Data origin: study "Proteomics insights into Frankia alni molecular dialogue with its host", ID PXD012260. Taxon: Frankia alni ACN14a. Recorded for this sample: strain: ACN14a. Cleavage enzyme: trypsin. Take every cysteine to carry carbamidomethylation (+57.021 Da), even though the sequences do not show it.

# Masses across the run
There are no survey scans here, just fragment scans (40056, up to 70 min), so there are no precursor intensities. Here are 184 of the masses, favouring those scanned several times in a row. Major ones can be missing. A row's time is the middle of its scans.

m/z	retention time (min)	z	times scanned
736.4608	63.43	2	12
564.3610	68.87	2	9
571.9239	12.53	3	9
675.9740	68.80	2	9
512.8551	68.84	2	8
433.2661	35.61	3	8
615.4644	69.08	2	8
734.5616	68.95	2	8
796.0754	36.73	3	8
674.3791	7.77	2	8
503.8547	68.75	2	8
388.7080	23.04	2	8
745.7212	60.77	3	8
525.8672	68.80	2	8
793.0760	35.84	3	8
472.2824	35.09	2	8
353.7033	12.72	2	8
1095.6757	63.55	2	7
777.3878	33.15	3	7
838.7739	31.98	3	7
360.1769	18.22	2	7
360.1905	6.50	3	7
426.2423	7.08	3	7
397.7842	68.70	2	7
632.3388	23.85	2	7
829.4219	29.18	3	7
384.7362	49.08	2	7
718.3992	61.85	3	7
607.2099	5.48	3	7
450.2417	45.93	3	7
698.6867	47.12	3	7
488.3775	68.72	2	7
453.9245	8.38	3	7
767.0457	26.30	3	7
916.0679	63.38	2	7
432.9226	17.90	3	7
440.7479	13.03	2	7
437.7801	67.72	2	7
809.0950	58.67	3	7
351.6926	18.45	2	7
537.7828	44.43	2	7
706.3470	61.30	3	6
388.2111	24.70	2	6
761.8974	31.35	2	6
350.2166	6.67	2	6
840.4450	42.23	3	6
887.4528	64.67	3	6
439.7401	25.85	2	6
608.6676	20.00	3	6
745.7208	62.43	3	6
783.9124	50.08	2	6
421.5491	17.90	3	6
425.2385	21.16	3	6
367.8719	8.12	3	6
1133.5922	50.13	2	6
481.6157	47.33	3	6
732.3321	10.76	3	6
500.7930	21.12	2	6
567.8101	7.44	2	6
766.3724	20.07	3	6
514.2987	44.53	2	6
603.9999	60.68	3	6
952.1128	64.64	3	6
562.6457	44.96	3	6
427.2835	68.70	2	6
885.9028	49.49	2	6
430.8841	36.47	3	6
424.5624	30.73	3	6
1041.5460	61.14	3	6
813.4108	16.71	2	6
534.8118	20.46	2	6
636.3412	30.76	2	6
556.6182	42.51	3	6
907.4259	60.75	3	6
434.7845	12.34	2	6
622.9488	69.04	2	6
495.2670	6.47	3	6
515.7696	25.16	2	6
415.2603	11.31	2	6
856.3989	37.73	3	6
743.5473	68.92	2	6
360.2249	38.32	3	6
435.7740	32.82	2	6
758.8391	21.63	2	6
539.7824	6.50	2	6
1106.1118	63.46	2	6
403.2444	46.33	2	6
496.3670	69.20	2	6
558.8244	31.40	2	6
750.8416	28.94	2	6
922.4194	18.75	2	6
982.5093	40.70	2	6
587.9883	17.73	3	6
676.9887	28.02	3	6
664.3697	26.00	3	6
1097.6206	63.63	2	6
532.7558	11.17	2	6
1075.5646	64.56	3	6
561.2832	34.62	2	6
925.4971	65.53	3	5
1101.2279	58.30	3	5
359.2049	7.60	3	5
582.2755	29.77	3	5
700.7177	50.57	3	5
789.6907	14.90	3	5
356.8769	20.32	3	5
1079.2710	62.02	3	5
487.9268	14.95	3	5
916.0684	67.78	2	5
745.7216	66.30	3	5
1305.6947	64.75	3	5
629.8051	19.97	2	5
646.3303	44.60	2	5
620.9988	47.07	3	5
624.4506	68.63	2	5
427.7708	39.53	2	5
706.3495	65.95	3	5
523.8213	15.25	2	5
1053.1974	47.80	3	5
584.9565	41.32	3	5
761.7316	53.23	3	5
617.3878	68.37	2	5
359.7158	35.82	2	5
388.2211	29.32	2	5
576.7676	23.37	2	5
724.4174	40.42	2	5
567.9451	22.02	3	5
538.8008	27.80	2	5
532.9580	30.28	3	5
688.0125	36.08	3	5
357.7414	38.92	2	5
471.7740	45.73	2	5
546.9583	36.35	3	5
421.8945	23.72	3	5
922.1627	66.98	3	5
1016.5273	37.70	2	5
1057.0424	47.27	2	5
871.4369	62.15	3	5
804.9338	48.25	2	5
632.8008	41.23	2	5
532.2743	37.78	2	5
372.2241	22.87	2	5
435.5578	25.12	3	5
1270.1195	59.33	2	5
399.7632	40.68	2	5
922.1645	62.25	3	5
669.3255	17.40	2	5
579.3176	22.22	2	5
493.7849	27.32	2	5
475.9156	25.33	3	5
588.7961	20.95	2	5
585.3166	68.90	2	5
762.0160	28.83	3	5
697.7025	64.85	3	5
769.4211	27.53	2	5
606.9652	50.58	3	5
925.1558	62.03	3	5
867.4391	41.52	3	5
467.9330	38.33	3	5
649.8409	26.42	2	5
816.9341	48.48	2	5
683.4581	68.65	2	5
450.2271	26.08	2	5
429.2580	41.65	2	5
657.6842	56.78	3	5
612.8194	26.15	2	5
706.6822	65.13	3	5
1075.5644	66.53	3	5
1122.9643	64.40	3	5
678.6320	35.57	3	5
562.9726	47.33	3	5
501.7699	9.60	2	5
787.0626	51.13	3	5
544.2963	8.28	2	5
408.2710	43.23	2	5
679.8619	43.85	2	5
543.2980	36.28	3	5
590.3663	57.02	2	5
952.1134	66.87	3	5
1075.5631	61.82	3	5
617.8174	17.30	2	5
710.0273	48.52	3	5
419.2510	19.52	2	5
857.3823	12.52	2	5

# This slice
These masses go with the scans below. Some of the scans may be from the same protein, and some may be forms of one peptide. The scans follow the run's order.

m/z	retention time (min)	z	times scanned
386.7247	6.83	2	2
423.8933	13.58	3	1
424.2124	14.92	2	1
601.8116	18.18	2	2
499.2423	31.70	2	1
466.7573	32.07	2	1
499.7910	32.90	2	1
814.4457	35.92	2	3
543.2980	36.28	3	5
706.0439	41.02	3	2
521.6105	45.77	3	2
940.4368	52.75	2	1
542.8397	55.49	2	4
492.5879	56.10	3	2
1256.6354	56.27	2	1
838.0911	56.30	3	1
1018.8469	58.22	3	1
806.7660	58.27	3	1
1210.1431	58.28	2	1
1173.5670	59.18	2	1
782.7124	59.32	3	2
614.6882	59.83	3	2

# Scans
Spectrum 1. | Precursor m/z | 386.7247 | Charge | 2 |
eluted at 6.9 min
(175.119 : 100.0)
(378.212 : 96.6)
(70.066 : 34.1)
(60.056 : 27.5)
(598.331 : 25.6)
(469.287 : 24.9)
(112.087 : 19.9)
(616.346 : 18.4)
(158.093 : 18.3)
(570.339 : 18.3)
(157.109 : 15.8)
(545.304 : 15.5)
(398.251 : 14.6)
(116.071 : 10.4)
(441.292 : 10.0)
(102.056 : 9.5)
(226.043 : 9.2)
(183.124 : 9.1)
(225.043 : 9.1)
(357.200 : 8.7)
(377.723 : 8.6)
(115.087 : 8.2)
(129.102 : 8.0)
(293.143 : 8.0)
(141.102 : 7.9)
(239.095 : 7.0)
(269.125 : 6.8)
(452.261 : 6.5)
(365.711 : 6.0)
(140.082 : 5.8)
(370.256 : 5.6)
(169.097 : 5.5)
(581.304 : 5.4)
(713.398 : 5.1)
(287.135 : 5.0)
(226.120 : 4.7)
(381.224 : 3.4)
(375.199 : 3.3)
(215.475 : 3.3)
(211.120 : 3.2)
Shortlist:
#1 RAGLAER (99%)
Source protein: Glucose-6-phosphate isomerase (pgi, Q0RUK4)
Interpreted peaks:
y1	175.119
precursor-NH3 2+	378.212
b6	598.331
b5	469.287
imm. R-NH3	112.087
y6	616.346
y1-NH3	158.093
a6	570.339
y1-H2O	157.109
y5	545.304
b4	398.251
a5	441.292
imm. E	102.056
precursor-H2O 2+	377.723
b5-NH3	452.261
a4	370.256
b6-NH3	581.304
y2-NH3	287.135
b4-NH3	381.224
y3	375.199
b2-NH3	211.120

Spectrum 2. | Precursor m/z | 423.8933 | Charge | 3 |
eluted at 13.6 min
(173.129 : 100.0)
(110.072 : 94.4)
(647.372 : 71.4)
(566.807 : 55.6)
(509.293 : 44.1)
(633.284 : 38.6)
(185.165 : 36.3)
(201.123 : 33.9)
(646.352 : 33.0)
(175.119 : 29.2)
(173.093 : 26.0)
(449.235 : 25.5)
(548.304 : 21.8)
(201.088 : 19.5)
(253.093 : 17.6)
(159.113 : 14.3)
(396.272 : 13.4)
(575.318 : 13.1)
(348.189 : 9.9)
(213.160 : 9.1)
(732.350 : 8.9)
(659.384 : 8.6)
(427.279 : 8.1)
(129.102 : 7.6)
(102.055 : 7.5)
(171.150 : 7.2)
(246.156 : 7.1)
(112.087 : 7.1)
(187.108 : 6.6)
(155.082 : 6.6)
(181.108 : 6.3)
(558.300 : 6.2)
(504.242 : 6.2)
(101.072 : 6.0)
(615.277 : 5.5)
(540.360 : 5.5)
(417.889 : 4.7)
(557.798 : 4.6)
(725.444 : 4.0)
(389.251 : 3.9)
Shortlist:
#1 HDSSTNALIRR (90%)
Source protein: Glucose-6-phosphate isomerase (pgi, Q0RUK4)
Interpreted peaks:
imm. H	110.072
y10 2+	566.807
y9 2+	509.293
y1	175.119
b2	253.093
y3-NH3	427.279
imm. R-NH3	112.087
y10-NH3 2+	558.300
y4-NH3	540.360
precursor-H2O 3+	417.889
y10-H2O 2+	557.798
y6-NH3	725.444

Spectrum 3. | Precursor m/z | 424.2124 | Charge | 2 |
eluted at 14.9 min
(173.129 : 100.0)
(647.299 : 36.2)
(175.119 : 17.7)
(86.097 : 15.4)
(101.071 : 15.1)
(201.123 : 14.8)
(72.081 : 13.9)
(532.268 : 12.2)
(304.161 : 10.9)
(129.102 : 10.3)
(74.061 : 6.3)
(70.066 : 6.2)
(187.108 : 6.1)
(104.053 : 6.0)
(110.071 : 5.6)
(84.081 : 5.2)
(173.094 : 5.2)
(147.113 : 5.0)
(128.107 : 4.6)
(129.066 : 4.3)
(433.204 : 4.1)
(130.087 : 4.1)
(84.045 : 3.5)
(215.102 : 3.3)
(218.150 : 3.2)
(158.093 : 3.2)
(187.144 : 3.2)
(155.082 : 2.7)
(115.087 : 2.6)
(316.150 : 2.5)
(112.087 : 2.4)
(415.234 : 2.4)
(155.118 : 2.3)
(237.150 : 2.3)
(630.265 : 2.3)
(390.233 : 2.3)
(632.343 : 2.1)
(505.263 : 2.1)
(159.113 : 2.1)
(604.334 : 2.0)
Shortlist: no reliable match

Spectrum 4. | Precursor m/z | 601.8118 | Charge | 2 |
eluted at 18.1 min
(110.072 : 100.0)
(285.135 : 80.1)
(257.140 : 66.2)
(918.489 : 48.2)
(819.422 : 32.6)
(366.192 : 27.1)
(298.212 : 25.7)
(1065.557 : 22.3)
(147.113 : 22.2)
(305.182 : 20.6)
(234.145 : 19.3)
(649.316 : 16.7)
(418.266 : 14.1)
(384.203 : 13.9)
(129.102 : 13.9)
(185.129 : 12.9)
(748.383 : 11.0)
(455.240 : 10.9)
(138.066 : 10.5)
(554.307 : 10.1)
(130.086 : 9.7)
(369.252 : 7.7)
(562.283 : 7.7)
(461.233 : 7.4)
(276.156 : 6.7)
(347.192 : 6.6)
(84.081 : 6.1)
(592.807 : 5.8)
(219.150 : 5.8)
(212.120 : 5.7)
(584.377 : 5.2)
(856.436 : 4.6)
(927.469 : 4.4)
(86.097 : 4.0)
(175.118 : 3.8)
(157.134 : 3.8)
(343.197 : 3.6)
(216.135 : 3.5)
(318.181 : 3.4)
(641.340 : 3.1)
Shortlist:
#1 HFVAVSTNAEK (99%)
Source protein: Glucose-6-phosphate isomerase (pgi, Q0RUK4)
Interpreted peaks:
imm. H	110.072
b2	285.135
a2	257.140
y9	918.489
y8	819.422
b3-H2O	366.192
y10	1065.557
y1	147.113
y6	649.316
b3	384.203
y1-H2O	129.102
y7	748.383
b4	455.240
b5	554.307
y1-NH3	130.086
y5	562.283
y4	461.233
y2	276.156
y3	347.192
imm. K-NH3	84.081
precursor-H2O 2+	592.807
b8	856.436
b9	927.469
internal-FVA	318.181
b6	641.340

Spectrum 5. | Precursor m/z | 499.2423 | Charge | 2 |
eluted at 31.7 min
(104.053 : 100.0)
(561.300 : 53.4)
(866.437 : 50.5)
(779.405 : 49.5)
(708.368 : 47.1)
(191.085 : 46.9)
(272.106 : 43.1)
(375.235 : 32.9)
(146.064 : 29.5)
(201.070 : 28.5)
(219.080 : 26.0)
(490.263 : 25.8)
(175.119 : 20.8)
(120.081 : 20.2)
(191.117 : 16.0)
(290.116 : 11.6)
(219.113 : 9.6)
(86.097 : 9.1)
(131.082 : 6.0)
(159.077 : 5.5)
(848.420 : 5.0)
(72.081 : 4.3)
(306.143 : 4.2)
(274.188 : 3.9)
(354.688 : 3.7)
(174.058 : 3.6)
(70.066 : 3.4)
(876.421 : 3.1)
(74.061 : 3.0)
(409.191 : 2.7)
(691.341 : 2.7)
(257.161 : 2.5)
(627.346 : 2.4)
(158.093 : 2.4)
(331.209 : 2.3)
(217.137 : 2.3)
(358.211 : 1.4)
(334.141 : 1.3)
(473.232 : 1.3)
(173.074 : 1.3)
Shortlist:
#1 MSAFADTVR (99%)
Source protein: Glucose-6-phosphate isomerase (pgi, Q0RUK4)
Interpreted peaks:
imm. M	104.053
y5	561.300
y8	866.437
y7	779.405
y6	708.368
a2	191.085
b3-H2O	272.106
y3	375.235
b2-H2O	201.070
b2	219.080
y4	490.263
y1	175.119
imm. F	120.081
internal-AF-CO	191.117
b3	290.116
internal-AF	219.113
internal-SA-CO	131.082
internal-SA	159.077
y8-H2O	848.420
imm. V	72.081
internal-SAF	306.143
y2	274.188
y6 2+	354.688
imm. T	74.061
y6-NH3	691.341
y2-NH3	257.161
y1-NH3	158.093
y3-NH3	358.211
internal-FAD	334.141
y4-NH3	473.232

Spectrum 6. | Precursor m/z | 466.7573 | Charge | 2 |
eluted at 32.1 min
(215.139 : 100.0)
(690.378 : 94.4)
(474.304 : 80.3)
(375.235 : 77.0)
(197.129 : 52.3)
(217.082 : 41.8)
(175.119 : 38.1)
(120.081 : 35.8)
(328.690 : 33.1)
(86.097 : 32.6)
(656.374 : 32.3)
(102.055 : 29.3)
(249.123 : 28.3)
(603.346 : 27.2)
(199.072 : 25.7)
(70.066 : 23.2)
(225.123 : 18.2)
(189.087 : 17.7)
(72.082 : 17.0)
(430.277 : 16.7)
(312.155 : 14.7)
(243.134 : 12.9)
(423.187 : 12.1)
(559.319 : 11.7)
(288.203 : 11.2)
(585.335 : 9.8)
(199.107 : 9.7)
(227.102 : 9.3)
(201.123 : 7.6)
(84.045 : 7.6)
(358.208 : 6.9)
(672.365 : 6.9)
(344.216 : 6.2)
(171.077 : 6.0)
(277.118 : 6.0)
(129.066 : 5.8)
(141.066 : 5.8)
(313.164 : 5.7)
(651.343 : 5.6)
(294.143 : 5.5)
Shortlist:
#1 ELSEVSLR (99%)
Source protein: Glucose-6-phosphate isomerase (pgi, Q0RUK4)
Interpreted peaks:
a2	215.139
y6	690.378
y4	474.304
y3	375.235
internal-SE	217.082
y1	175.119
imm. L/I	86.097
a1	102.055
y5	603.346
internal-SE-H2O	199.072
b2-H2O	225.123
internal-SE-CO	189.087
imm. V	72.082
b3-H2O	312.155
b2	243.134
y2	288.203
y5-H2O	585.335
internal-LS	201.123
imm. E-H2O	84.045
y3-NH3	358.208
y6-H2O	672.365

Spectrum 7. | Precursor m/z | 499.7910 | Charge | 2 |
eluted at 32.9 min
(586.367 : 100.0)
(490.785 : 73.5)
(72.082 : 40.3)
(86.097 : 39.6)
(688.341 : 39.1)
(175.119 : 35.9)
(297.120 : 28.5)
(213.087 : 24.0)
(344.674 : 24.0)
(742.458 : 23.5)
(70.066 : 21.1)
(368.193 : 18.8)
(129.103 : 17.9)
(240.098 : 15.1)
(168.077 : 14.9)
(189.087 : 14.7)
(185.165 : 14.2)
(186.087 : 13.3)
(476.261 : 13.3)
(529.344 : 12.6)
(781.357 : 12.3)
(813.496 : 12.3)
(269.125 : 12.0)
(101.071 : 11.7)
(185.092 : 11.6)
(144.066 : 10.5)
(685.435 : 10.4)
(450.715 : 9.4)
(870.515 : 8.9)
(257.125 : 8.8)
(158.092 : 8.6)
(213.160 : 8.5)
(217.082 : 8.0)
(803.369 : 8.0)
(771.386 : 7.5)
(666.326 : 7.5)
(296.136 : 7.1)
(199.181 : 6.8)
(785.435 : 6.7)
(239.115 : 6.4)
Shortlist:
#1 QGAGVGGALLR (99%)
Source protein: Acetyltransferase (FRAAL4289, Q0RHU2)
Interpreted peaks:
y6	586.367
precursor-H2O 2+	490.785
imm. V	72.082
imm. L/I	86.097
y1	175.119
b4-NH3	297.120
y8	742.458
b3-NH3	240.098
b2-H2O	168.077
b2	186.087
y5	529.344
y9	813.496
a1	101.071
y7	685.435
y10	870.515
b3	257.125
a2	158.092
b4-H2O	296.136
b3-H2O	239.115

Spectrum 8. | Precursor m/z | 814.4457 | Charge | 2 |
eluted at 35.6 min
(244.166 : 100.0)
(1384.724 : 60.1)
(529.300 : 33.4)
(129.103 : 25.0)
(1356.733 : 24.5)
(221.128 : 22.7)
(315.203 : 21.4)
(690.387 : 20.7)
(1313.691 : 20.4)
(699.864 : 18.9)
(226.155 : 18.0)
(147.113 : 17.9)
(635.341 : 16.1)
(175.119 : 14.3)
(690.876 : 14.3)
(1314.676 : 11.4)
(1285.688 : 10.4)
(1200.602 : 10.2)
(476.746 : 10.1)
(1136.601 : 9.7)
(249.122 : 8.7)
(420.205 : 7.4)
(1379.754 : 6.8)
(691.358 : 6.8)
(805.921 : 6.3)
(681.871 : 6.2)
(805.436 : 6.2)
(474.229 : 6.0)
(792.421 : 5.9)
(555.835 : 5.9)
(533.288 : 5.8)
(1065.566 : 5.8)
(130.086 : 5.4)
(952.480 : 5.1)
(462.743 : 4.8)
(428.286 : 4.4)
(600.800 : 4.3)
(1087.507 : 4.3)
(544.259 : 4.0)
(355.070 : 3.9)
Shortlist:
#1 TFPGDRPTNTLLAPK (99%)
Source protein: Glucose-6-phosphate isomerase (pgi, Q0RUK4)
Interpreted peaks:
y2	244.166
b13	1384.724
y1-H2O	129.103
a13	1356.733
a2	221.128
y3	315.203
y13 2+	690.387
b12	1313.691
y2-H2O	226.155
y1	147.113
a12	1285.688
b11	1200.602
b2	249.122
y13	1379.754
precursor-NH3 2+	805.921
y13-NH3 2+	681.871
precursor-H2O 2+	805.436
y10 2+	555.835
y1-NH3	130.086
y4	428.286
b11 2+	600.800
b10	1087.507
b10 2+	544.259

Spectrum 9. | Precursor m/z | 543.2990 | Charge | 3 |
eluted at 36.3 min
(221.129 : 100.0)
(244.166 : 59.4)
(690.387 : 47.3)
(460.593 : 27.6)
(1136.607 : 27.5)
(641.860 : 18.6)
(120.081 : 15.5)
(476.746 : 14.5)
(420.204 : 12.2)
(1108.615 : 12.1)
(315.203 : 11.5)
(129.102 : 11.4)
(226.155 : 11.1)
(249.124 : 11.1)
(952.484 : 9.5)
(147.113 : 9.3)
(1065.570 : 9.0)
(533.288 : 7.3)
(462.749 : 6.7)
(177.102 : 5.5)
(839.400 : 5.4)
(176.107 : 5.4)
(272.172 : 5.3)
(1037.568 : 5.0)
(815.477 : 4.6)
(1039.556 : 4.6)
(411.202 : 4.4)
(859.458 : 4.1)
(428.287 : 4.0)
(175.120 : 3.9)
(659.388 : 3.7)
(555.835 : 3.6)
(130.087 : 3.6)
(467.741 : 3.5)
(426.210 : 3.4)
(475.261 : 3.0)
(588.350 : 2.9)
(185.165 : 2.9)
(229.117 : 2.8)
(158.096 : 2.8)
Same neutral mass as scan 8, at another charge. The peaks in common include that scan's b2, y1, y2, y3, y4, y10 2+ and y13 2+.
Shortlist:
#1 TFPGDRPTNTLLAPK (99%)
Source protein: Glucose-6-phosphate isomerase (pgi, Q0RUK4)
Interpreted peaks:
a2	221.129
y2	244.166
y13 2+	690.387
y13 3+	460.593
y12 2+	641.860
imm. F	120.081
y3	315.203
y1-H2O	129.102
y2-H2O	226.155
b2	249.124
y1	147.113
y4	428.287
y10 2+	555.835
y1-NH3	130.087
internal-PGDR	426.210

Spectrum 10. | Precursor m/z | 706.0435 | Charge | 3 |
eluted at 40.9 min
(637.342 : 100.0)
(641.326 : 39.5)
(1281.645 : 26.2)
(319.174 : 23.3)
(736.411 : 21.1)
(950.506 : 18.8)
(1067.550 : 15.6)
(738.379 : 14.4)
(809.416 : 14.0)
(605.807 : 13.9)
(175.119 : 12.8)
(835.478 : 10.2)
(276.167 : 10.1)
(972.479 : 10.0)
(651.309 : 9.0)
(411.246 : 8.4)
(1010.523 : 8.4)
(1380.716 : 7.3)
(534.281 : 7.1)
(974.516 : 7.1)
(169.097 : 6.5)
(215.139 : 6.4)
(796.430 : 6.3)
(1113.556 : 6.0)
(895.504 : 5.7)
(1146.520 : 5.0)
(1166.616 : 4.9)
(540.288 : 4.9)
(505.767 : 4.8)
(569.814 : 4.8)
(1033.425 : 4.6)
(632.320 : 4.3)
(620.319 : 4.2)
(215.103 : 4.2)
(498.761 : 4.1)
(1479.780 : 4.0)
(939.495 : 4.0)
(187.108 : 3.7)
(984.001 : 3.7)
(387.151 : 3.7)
Shortlist:
#1 APAGTRIEVDGVDVVPEVHR (99%)
Source protein: Glucose-6-phosphate isomerase (pgi, Q0RUK4)
Interpreted peaks:
y5	637.342
b13 2+	641.326
b13	1281.645
y5 2+	319.174
y6	736.411
y8	950.506
b11	1067.550
y1	175.119
y7	835.478
y3	411.246
b10	1010.523
b14	1380.716
b11 2+	534.281
y18 2+	974.516
b2	169.097
b8	796.430
b9	895.504
b12	1166.616
y4	540.288
b10 2+	505.767
b13-H2O 2+	632.320
y5-NH3	620.319
internal-VD	215.103
b15	1479.780
internal-VD-CO	187.108
internal-DGVD	387.151

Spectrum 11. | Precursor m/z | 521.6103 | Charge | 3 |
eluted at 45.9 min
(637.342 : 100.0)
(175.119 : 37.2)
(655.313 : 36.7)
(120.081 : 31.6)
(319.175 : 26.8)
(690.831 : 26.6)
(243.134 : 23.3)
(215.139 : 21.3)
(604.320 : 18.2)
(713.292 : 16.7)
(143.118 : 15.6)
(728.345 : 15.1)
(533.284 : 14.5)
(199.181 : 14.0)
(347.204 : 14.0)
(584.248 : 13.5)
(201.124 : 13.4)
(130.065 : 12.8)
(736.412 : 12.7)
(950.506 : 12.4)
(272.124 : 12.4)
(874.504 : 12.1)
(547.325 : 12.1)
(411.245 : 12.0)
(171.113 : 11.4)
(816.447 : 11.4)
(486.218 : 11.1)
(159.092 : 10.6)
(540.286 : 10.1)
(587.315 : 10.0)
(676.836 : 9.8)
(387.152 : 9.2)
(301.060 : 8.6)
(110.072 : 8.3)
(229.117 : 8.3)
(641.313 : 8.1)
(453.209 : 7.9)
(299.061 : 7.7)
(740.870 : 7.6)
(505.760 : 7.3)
Relative to scan 10, the neutral mass is about 553.30 Da lighter. Shared peaks include that scan's y1, y3, y4, y5, y5 2+, y6 and y8. Moved by the same mass: scan 10's b8 to 243.134 (b2 here), b13 to 728.345 (b7 here).
Shortlist:
#1 IEVDGVDVVPEVHR (99%)
Source protein: Glucose-6-phosphate isomerase (pgi, Q0RUK4)
Interpreted peaks:
y5	637.342
y1	175.119
y5 2+	319.175
b2	243.134
a2	215.139
b7	728.345
internal-EV-CO	201.124
y6	736.412
y8	950.506
internal-VDG	272.124
y3	411.245
y4	540.286
internal-DGVD	387.152
imm. H	110.072
internal-EV	229.117

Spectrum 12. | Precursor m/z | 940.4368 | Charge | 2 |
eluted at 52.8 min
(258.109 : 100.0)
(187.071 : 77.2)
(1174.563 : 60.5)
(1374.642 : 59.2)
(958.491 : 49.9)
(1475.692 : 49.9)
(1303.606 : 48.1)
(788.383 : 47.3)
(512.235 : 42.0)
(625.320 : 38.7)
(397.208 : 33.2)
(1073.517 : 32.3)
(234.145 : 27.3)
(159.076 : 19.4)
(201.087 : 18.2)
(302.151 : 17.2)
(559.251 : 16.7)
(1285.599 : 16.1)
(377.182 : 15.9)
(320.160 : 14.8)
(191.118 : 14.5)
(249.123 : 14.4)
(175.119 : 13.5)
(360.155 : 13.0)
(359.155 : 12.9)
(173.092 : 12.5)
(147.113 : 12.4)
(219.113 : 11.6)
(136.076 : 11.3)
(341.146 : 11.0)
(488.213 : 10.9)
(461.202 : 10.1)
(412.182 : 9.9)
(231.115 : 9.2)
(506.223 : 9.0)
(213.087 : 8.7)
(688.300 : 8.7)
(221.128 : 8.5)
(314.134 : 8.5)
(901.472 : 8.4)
Shortlist:
#1 GEAFTAETDGLYLDYSK (99%)
Source protein: Glucose-6-phosphate isomerase (pgi, Q0RUK4)
Interpreted peaks:
b3	258.109
b2	187.071
y10	1174.563
y12	1374.642
y8	958.491
y13	1475.692
y11	1303.606
y6	788.383
y4	512.235
y5	625.320
y3	397.208
y9	1073.517
y2	234.145
a2	159.076
internal-EA	201.087
internal-AFT-H2O	302.151
b6-H2O	559.251
y11-H2O	1285.599
internal-AFT	320.160
internal-AF-CO	191.118
internal-FT	249.123
internal-TA	173.092
y1	147.113
internal-AF	219.113
imm. Y	136.076
b5-H2O	488.213
internal-FT-H2O	231.115
b5	506.223
b7-H2O	688.300
internal-FT-CO	221.128
y7	901.472

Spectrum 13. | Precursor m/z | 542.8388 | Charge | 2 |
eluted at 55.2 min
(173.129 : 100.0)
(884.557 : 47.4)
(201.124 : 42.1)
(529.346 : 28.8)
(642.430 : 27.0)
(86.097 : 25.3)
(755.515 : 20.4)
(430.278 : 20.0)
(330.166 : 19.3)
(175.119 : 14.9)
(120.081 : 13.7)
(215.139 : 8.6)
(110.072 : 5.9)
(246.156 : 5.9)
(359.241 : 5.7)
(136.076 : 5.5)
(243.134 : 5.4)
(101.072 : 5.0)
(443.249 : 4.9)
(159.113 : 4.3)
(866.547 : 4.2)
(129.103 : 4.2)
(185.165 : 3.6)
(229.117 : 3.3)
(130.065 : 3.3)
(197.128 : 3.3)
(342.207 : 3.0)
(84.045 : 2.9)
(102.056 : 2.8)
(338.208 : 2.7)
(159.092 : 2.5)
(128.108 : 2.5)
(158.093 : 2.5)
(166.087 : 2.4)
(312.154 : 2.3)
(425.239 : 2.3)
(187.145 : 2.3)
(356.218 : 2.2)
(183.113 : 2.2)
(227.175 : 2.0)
Shortlist:
#1 TVELLVALAR (99%)
Source protein: Glucose-6-phosphate isomerase (pgi, Q0RUK4)
Interpreted peaks:
a2	173.129
y8	884.557
b2	201.124
y5	529.346
y6	642.430
imm. L/I	86.097
y7	755.515
y4	430.278
b3	330.166
y1	175.119
internal-EL-CO	215.139
y2	246.156
y3	359.241
internal-EL	243.134
b4	443.249
y8-H2O	866.547
internal-VE	229.117
imm. E-H2O	84.045
imm. E	102.056
internal-ELL-H2O	338.208
y1-NH3	158.093
b3-H2O	312.154
b4-H2O	425.239
internal-ELL	356.218
b2-H2O	183.113
internal-LL	227.175

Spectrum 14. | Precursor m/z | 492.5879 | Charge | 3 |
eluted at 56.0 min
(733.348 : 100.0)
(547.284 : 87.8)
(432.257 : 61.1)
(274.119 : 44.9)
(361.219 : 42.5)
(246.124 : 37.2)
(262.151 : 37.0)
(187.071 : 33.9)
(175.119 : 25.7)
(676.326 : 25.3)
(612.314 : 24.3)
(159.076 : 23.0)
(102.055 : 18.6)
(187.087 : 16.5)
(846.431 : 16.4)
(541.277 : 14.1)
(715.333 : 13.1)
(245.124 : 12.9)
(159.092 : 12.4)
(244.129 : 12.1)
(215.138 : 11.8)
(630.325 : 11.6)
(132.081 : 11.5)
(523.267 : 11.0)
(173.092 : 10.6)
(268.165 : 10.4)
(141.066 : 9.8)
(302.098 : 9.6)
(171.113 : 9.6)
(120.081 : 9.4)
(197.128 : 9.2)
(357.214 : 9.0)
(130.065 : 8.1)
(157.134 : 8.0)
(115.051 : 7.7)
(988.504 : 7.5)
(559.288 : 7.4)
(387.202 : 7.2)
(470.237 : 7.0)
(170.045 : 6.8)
Shortlist:
#1 SWLTAALGEDAVSR (99%)
Source protein: Glucose-6-phosphate isomerase (pgi, Q0RUK4)
Interpreted peaks:
y7	733.348
y5	547.284
y4	432.257
b2	274.119
y3	361.219
a2	246.124
y2	262.151
internal-GE	187.071
y1	175.119
y6	676.326
b6-H2O	612.314
internal-GE-CO	159.076
imm. E	102.055
y8	846.431
b5-H2O	541.277
y7-H2O	715.333
y2-NH3	245.124
imm. W	159.092
internal-TAA	244.129
internal-LT	215.138
b6	630.325
internal-TA	173.092
internal-GED	302.098
internal-LG	171.113
internal-LT-H2O	197.128
internal-LTAA	357.214
y10	988.504
b5	559.288
b3	387.202
b4-H2O	470.237

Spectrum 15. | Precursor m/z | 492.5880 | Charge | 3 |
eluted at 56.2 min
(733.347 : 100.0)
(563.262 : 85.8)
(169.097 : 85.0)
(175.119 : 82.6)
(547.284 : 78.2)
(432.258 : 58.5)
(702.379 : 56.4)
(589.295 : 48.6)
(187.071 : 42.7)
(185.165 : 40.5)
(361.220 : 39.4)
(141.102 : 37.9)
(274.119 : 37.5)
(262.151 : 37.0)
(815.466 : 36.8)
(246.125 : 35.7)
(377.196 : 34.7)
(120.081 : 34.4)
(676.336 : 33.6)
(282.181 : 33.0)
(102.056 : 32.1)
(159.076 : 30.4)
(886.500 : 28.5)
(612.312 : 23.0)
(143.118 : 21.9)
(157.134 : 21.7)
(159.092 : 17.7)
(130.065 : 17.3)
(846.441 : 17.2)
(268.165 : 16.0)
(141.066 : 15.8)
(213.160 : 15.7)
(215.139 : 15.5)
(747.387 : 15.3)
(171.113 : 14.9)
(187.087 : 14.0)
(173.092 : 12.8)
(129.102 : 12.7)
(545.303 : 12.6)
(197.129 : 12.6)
The same precursor as scan 14 and at about the same time. The peaks in common include that scan's b2, y1, y2, y3, y4, y5, y7 and y8.
Shortlist:
#1 SWLTAALGEDAVSR (99%)
Source protein: Glucose-6-phosphate isomerase (pgi, Q0RUK4)
Interpreted peaks:
y7	733.347
y1	175.119
y5	547.284
y4	432.258
y3	361.220
b2	274.119
y2	262.151
a2	246.125
imm. E	102.056
b6-H2O	612.312
imm. W	159.092
y8	846.441

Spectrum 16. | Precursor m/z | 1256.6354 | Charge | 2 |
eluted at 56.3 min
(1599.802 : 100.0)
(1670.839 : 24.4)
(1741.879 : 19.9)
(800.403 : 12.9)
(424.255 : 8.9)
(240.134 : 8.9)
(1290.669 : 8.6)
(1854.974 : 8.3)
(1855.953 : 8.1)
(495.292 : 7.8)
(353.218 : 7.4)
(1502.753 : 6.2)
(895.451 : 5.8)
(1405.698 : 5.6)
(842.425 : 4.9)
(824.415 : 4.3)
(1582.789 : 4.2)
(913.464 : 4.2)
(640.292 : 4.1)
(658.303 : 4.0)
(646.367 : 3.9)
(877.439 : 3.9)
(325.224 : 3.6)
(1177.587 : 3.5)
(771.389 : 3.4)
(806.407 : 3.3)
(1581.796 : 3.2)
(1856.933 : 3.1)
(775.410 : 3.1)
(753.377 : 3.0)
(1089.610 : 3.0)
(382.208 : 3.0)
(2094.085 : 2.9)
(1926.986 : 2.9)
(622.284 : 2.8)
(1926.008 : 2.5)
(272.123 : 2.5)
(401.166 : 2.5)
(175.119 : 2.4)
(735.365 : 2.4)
Shortlist:
#1 STTEPAALAAPPDITATEEWTALR (99%)
Source protein: Glucose-6-phosphate isomerase (pgi, Q0RUK4)
Interpreted peaks:
y14	1599.802
y15	1670.839
y16	1741.879
y14 2+	800.403
internal-PAALA	424.255
internal-PAA	240.134
y11	1290.669
y17	1854.974
internal-PAALAA	495.292
internal-PAAL	353.218
y13	1502.753
b10-H2O	895.451
y12	1405.698
b9	842.425
b9-H2O	824.415
y14-NH3	1582.789
b10	913.464
b7-H2O	640.292
b7	658.303
y5	646.367
y10	1177.587
b8	771.389
y14-H2O	1581.796
y6	775.410
b8-H2O	753.377
y20	2094.085
y18	1926.008
b3-H2O	272.123
b4-H2O	401.166
y1	175.119

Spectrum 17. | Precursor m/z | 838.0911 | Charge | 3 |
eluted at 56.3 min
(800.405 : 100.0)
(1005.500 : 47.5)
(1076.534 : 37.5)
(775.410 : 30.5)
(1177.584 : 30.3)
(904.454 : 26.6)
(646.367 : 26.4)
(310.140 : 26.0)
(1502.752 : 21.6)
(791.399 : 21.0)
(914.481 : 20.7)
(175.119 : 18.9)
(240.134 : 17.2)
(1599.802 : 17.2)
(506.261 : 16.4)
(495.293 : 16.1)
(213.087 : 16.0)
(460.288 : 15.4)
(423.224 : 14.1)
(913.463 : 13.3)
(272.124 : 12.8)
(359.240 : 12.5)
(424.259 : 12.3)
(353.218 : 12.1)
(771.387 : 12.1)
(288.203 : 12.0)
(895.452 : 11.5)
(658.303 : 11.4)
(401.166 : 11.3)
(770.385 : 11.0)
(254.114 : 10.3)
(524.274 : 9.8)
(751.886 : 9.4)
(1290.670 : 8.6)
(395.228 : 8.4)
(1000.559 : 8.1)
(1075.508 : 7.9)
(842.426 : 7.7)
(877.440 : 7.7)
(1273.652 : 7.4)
The same neutral mass as scan 16, in a different charge state and at about the same time. The peaks in common include scan 16's y1, y5, y6, y10, y11, y13, y14 and y14 2+.
Shortlist:
#1 STTEPAALAAPPDITATEEWTALR (99%)
Source protein: Glucose-6-phosphate isomerase (pgi, Q0RUK4)
Interpreted peaks:
y14 2+	800.405
y8	1005.500
y9	1076.534
y6	775.410
y10	1177.584
y7	904.454
y5	646.367
internal-PPD	310.140
y13	1502.752
y14-H2O 2+	791.399
y1	175.119
internal-PAA	240.134
y14	1599.802
internal-PAALAA	495.293
internal-PD	213.087
y4	460.288
internal-PPDI	423.224
b10	913.463
b3-H2O	272.124
y3	359.240
internal-PAALA	424.259
internal-PAAL	353.218
b8	771.387
y2	288.203
b10-H2O	895.452
b7	658.303
b4-H2O	401.166
internal-PPDIT	524.274
y11	1290.670
b9	842.426
y11-NH3	1273.652

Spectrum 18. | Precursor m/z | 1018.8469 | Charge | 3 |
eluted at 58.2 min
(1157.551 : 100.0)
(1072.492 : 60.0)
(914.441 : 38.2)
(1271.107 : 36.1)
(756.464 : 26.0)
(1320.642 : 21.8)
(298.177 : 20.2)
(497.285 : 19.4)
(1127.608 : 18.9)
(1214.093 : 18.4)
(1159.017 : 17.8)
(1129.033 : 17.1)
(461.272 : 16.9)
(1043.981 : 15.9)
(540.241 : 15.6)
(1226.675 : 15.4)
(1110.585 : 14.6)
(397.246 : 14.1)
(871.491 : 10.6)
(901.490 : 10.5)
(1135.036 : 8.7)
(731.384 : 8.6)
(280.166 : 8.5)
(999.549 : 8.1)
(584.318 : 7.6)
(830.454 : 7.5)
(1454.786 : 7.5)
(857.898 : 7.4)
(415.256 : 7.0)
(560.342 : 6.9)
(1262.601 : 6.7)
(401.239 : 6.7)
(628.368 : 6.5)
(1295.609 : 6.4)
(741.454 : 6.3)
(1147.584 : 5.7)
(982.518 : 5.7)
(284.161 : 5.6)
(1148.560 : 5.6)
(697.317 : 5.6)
Shortlist:
#1 ITTVVNIGIGGSDLGPAMAYEALRDYSDR (90%)
Source protein: Glucose-6-phosphate isomerase (pgi, Q0RUK4)
Interpreted peaks:
y22 2+	1157.551
y20 2+	1072.492
y16 2+	914.441
y24 2+	1271.107
y25 2+	1320.642
b3-H2O	298.177
y23 2+	1214.093
y21 2+	1129.033
y19 2+	1043.981
y4	540.241
b4-H2O	397.246
y15 2+	857.898
b4	415.256
y24-NH3 2+	1262.601
internal-TTVV	401.239
b6	628.368
b7	741.454
Likely also present: VAYPSSVVMNVVPAQEAGVGSLAVFSPPQR (3+, m/z 1019.54): y4 497.285, y5 584.318, y6 731.384, y7 830.454, y8 901.490, b11 1147.584

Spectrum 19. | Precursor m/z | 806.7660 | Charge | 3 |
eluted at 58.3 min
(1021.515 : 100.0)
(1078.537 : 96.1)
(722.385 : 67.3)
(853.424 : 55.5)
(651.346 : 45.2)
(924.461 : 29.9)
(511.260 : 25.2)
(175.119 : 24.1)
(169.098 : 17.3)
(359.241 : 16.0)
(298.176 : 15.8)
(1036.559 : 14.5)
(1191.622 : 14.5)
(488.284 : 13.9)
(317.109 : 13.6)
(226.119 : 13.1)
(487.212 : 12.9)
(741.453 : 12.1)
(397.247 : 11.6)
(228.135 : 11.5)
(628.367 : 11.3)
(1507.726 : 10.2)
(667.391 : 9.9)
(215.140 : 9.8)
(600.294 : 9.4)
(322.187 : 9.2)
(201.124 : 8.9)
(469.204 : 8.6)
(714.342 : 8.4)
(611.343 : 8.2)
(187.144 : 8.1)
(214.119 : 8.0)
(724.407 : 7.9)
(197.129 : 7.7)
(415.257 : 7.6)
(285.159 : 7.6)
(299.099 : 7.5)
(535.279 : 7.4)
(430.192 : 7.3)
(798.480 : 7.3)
Compared with scan 18, this peptide measures about 636.24 Da lighter. Recurring here: scan 18's b4, b6 and b7.
Shortlist:
#1 ITTVVNIGIGGSDLGPAMAYEALR (90%)
Source protein: Glucose-6-phosphate isomerase (pgi, Q0RUK4)
Interpreted peaks:
y9	1021.515
y10	1078.537
y6	722.385
y7	853.424
y5	651.346
y8	924.461
y9 2+	511.260
y1	175.119
internal-PA	169.098
y3	359.241
b3-H2O	298.176
y11	1191.622
y4	488.284
internal-GGSD	317.109
internal-GPA	226.119
b7	741.453
b4-H2O	397.247
internal-NI	228.135
b6	628.367
y15	1507.726
b2	215.140
internal-TV	201.124
b6-NH3	611.343
a2	187.144
internal-VN	214.119
b2-H2O	197.129
b4	415.257
b8	798.480

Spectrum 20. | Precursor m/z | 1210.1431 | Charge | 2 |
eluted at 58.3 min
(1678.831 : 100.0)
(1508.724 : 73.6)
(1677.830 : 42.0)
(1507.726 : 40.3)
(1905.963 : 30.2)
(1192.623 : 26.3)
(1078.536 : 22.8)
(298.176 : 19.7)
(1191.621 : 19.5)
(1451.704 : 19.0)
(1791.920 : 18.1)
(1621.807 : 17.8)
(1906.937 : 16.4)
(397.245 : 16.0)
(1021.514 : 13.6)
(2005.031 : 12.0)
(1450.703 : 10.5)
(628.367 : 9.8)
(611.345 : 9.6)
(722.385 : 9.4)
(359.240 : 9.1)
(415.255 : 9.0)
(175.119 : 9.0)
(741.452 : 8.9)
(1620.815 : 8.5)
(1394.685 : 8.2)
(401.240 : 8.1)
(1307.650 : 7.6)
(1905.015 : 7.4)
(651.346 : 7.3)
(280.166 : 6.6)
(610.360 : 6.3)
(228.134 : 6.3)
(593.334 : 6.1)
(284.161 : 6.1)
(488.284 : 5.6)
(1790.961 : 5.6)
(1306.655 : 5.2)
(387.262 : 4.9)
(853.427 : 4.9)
Shortlist:
#1 ITTVVNIGIGGSDLGPAMAYEALR isolated at M+1 (99%)
Source protein: Glucose-6-phosphate isomerase (pgi, Q0RUK4)
Interpreted peaks:
y17 iso1	1678.831
y15 iso1	1508.724
y17	1677.830
y15	1507.726
y11 iso1	1192.623
y10	1078.536
b3-H2O	298.176
y11	1191.621
y14 iso1	1451.704
y16 iso1	1621.807
b4-H2O	397.245
y9	1021.514
y14	1450.703
b6	628.367
b6-NH3	611.345
y6	722.385
y3	359.240
b4	415.255
y1	175.119
b7	741.452
y16	1620.815
internal-TTVV	401.240
y12 iso1	1307.650
y5	651.346
b6-H2O	610.360
internal-NI	228.134
y4	488.284
y12	1306.655
a4	387.262
y7	853.427

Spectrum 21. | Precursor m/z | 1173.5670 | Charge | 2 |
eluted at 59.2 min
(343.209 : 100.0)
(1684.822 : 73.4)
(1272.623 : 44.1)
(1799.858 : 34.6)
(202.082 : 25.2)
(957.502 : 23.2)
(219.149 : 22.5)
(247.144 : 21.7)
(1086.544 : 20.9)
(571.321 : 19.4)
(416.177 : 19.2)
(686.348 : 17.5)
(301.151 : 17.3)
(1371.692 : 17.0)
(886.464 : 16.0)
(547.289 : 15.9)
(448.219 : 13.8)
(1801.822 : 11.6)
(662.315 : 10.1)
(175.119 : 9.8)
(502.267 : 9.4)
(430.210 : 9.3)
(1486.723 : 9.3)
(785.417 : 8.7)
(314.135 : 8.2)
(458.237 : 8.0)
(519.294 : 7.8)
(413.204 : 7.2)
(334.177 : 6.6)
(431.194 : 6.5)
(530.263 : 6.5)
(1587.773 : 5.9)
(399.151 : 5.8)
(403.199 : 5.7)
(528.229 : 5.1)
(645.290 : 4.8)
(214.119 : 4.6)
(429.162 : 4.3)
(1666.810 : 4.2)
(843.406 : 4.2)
Shortlist:
#1 FVSNVDPTDVWEATVDLDPAR (99%)
Source protein: Glucose-6-phosphate isomerase (pgi, Q0RUK4)
Interpreted peaks:
y3	343.209
y15	1684.822
y11	1272.623
y16	1799.858
internal-SN	202.082
y9	957.502
a2	219.149
b2	247.144
y10	1086.544
y5	571.321
internal-SNVD	416.177
y6	686.348
internal-VSN	301.151
y12	1371.692
y8	886.464
b5	547.289
b4	448.219
b6	662.315
y1	175.119
b4-H2O	430.210
y13	1486.723
y7	785.417
internal-DPT	314.135
y4	458.237
a5	519.294
internal-VDPT	413.204
b3	334.177
b4-NH3	431.194
b5-NH3	530.263
y14	1587.773
b6-NH3	645.290
internal-NV	214.119
internal-DPTD	429.162
y15-H2O	1666.810

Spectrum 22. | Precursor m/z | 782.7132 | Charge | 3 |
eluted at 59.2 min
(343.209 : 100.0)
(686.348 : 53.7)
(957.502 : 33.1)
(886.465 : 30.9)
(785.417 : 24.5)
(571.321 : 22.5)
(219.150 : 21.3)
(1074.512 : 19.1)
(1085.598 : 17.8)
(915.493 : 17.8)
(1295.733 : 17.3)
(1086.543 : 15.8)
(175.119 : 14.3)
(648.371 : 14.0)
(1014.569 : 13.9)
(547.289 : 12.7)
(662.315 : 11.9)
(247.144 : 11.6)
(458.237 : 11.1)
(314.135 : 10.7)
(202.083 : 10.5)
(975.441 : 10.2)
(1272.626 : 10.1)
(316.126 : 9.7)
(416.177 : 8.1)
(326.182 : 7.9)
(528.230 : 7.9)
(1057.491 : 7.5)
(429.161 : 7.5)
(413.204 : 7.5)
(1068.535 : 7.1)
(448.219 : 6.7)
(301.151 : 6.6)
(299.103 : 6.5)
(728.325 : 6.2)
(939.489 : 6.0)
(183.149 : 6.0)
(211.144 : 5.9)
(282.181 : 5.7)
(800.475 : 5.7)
Same neutral mass as scan 21, in a different charge state and at about the same time. The peaks in common include that scan's y4, y5, y6, y7, y8, y9, y10 and y11.
Shortlist:
#1 FVSNVDPTDVWEATVDLDPAR (99%)
Source protein: Glucose-6-phosphate isomerase (pgi, Q0RUK4)
Interpreted peaks:
y3	343.209
y6	686.348
y9	957.502
y8	886.465
y7	785.417
y5	571.321
a2	219.150
b10	1074.512
y10	1086.543
y1	175.119
b5	547.289
b6	662.315
b2	247.144
y4	458.237
internal-DPT	314.135
internal-SN	202.083
b9	975.441
y11	1272.626
internal-SNVD	416.177
y3-NH3	326.182
b10-NH3	1057.491
internal-DPTD	429.161
internal-VDPT	413.204
y10-H2O	1068.535
b4	448.219
internal-VSN	301.151
internal-PTDVWE	728.325
y9-H2O	939.489

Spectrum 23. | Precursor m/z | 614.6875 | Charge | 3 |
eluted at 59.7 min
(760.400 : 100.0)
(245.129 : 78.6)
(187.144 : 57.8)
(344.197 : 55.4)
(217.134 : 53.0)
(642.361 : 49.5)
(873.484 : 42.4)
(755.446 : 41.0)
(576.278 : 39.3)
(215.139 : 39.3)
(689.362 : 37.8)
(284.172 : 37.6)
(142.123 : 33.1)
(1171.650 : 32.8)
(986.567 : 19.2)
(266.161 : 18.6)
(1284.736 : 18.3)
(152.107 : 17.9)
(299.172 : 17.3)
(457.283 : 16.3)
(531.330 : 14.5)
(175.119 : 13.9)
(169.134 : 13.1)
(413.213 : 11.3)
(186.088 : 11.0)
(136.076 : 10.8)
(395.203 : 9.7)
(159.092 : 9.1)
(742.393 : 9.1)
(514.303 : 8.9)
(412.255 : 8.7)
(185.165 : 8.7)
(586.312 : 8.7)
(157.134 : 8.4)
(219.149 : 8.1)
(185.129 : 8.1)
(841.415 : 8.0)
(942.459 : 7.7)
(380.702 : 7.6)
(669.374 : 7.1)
Shortlist:
#1 LTPFVLGQLIALYEHK (99%)
Source protein: Glucose-6-phosphate isomerase (pgi, Q0RUK4)
Interpreted peaks:
y6	760.400
internal-PF	245.129
a2	187.144
internal-PFV	344.197
internal-PF-CO	217.134
internal-PFVLGQ	642.361
y7	873.484
y4	576.278
b2	215.139
y5	689.362
y2	284.172
y10	1171.650
y8	986.567
y2-H2O	266.161
y11	1284.736
internal-LGQ	299.172
internal-PFVL	457.283
y3	413.213
internal-GQ	186.088
imm. Y	136.076
y3-H2O	395.203
y6-H2O	742.393
internal-PFVLG	514.303
internal-LGQL	412.255
internal-IA-CO	157.134
internal-IA	185.129
y6 2+	380.702

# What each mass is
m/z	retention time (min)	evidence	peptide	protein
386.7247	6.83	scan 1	RAGLAER	pgi
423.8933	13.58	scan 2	HDSSTNALIRR	pgi
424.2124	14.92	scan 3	unassigned	-
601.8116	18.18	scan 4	HFVAVSTNAEK	pgi
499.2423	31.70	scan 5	MSAFADTVR	pgi
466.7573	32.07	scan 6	ELSEVSLR	pgi
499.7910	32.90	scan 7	QGAGVGGALLR	Acetyltransferase (Q0RHU2)
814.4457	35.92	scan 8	TFPGDRPTNTLLAPK	pgi
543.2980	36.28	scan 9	TFPGDRPTNTLLAPK	pgi
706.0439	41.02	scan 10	APAGTRIEVDGVDVVPEVHR	pgi
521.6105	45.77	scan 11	IEVDGVDVVPEVHR	pgi
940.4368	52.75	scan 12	GEAFTAETDGLYLDYSK	pgi
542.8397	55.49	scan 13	TVELLVALAR	pgi
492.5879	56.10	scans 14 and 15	SWLTAALGEDAVSR	pgi
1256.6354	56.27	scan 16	STTEPAALAAPPDITATEEWTALR	pgi
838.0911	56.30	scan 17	STTEPAALAAPPDITATEEWTALR	pgi
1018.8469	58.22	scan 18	ITTVVNIGIGGSDLGPAMAYEALRDYSDR	pgi
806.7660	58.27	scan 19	ITTVVNIGIGGSDLGPAMAYEALR	pgi
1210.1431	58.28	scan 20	ITTVVNIGIGGSDLGPAMAYEALR isolated at M+1	pgi
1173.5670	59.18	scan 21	FVSNVDPTDVWEATVDLDPAR	pgi
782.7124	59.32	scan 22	FVSNVDPTDVWEATVDLDPAR	pgi
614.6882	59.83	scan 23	LTPFVLGQLIALYEHK	pgi

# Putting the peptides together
- Scans 1, 2, 4, 5, 6, 8, 9, 10, 11, 12, 13, 14, 15, 16, 17, 18, 19, 20, 21, 22 and 23: 16 peptides of Glucose-6-phosphate isomerase (pgi, Q0RUK4). These scans cover residues 13-36, 41-48, 58-74, 81-97, 122-141, 146-154, 166-194, 200-220, 244-268, 479-509 and 551-561 of its 565 residues.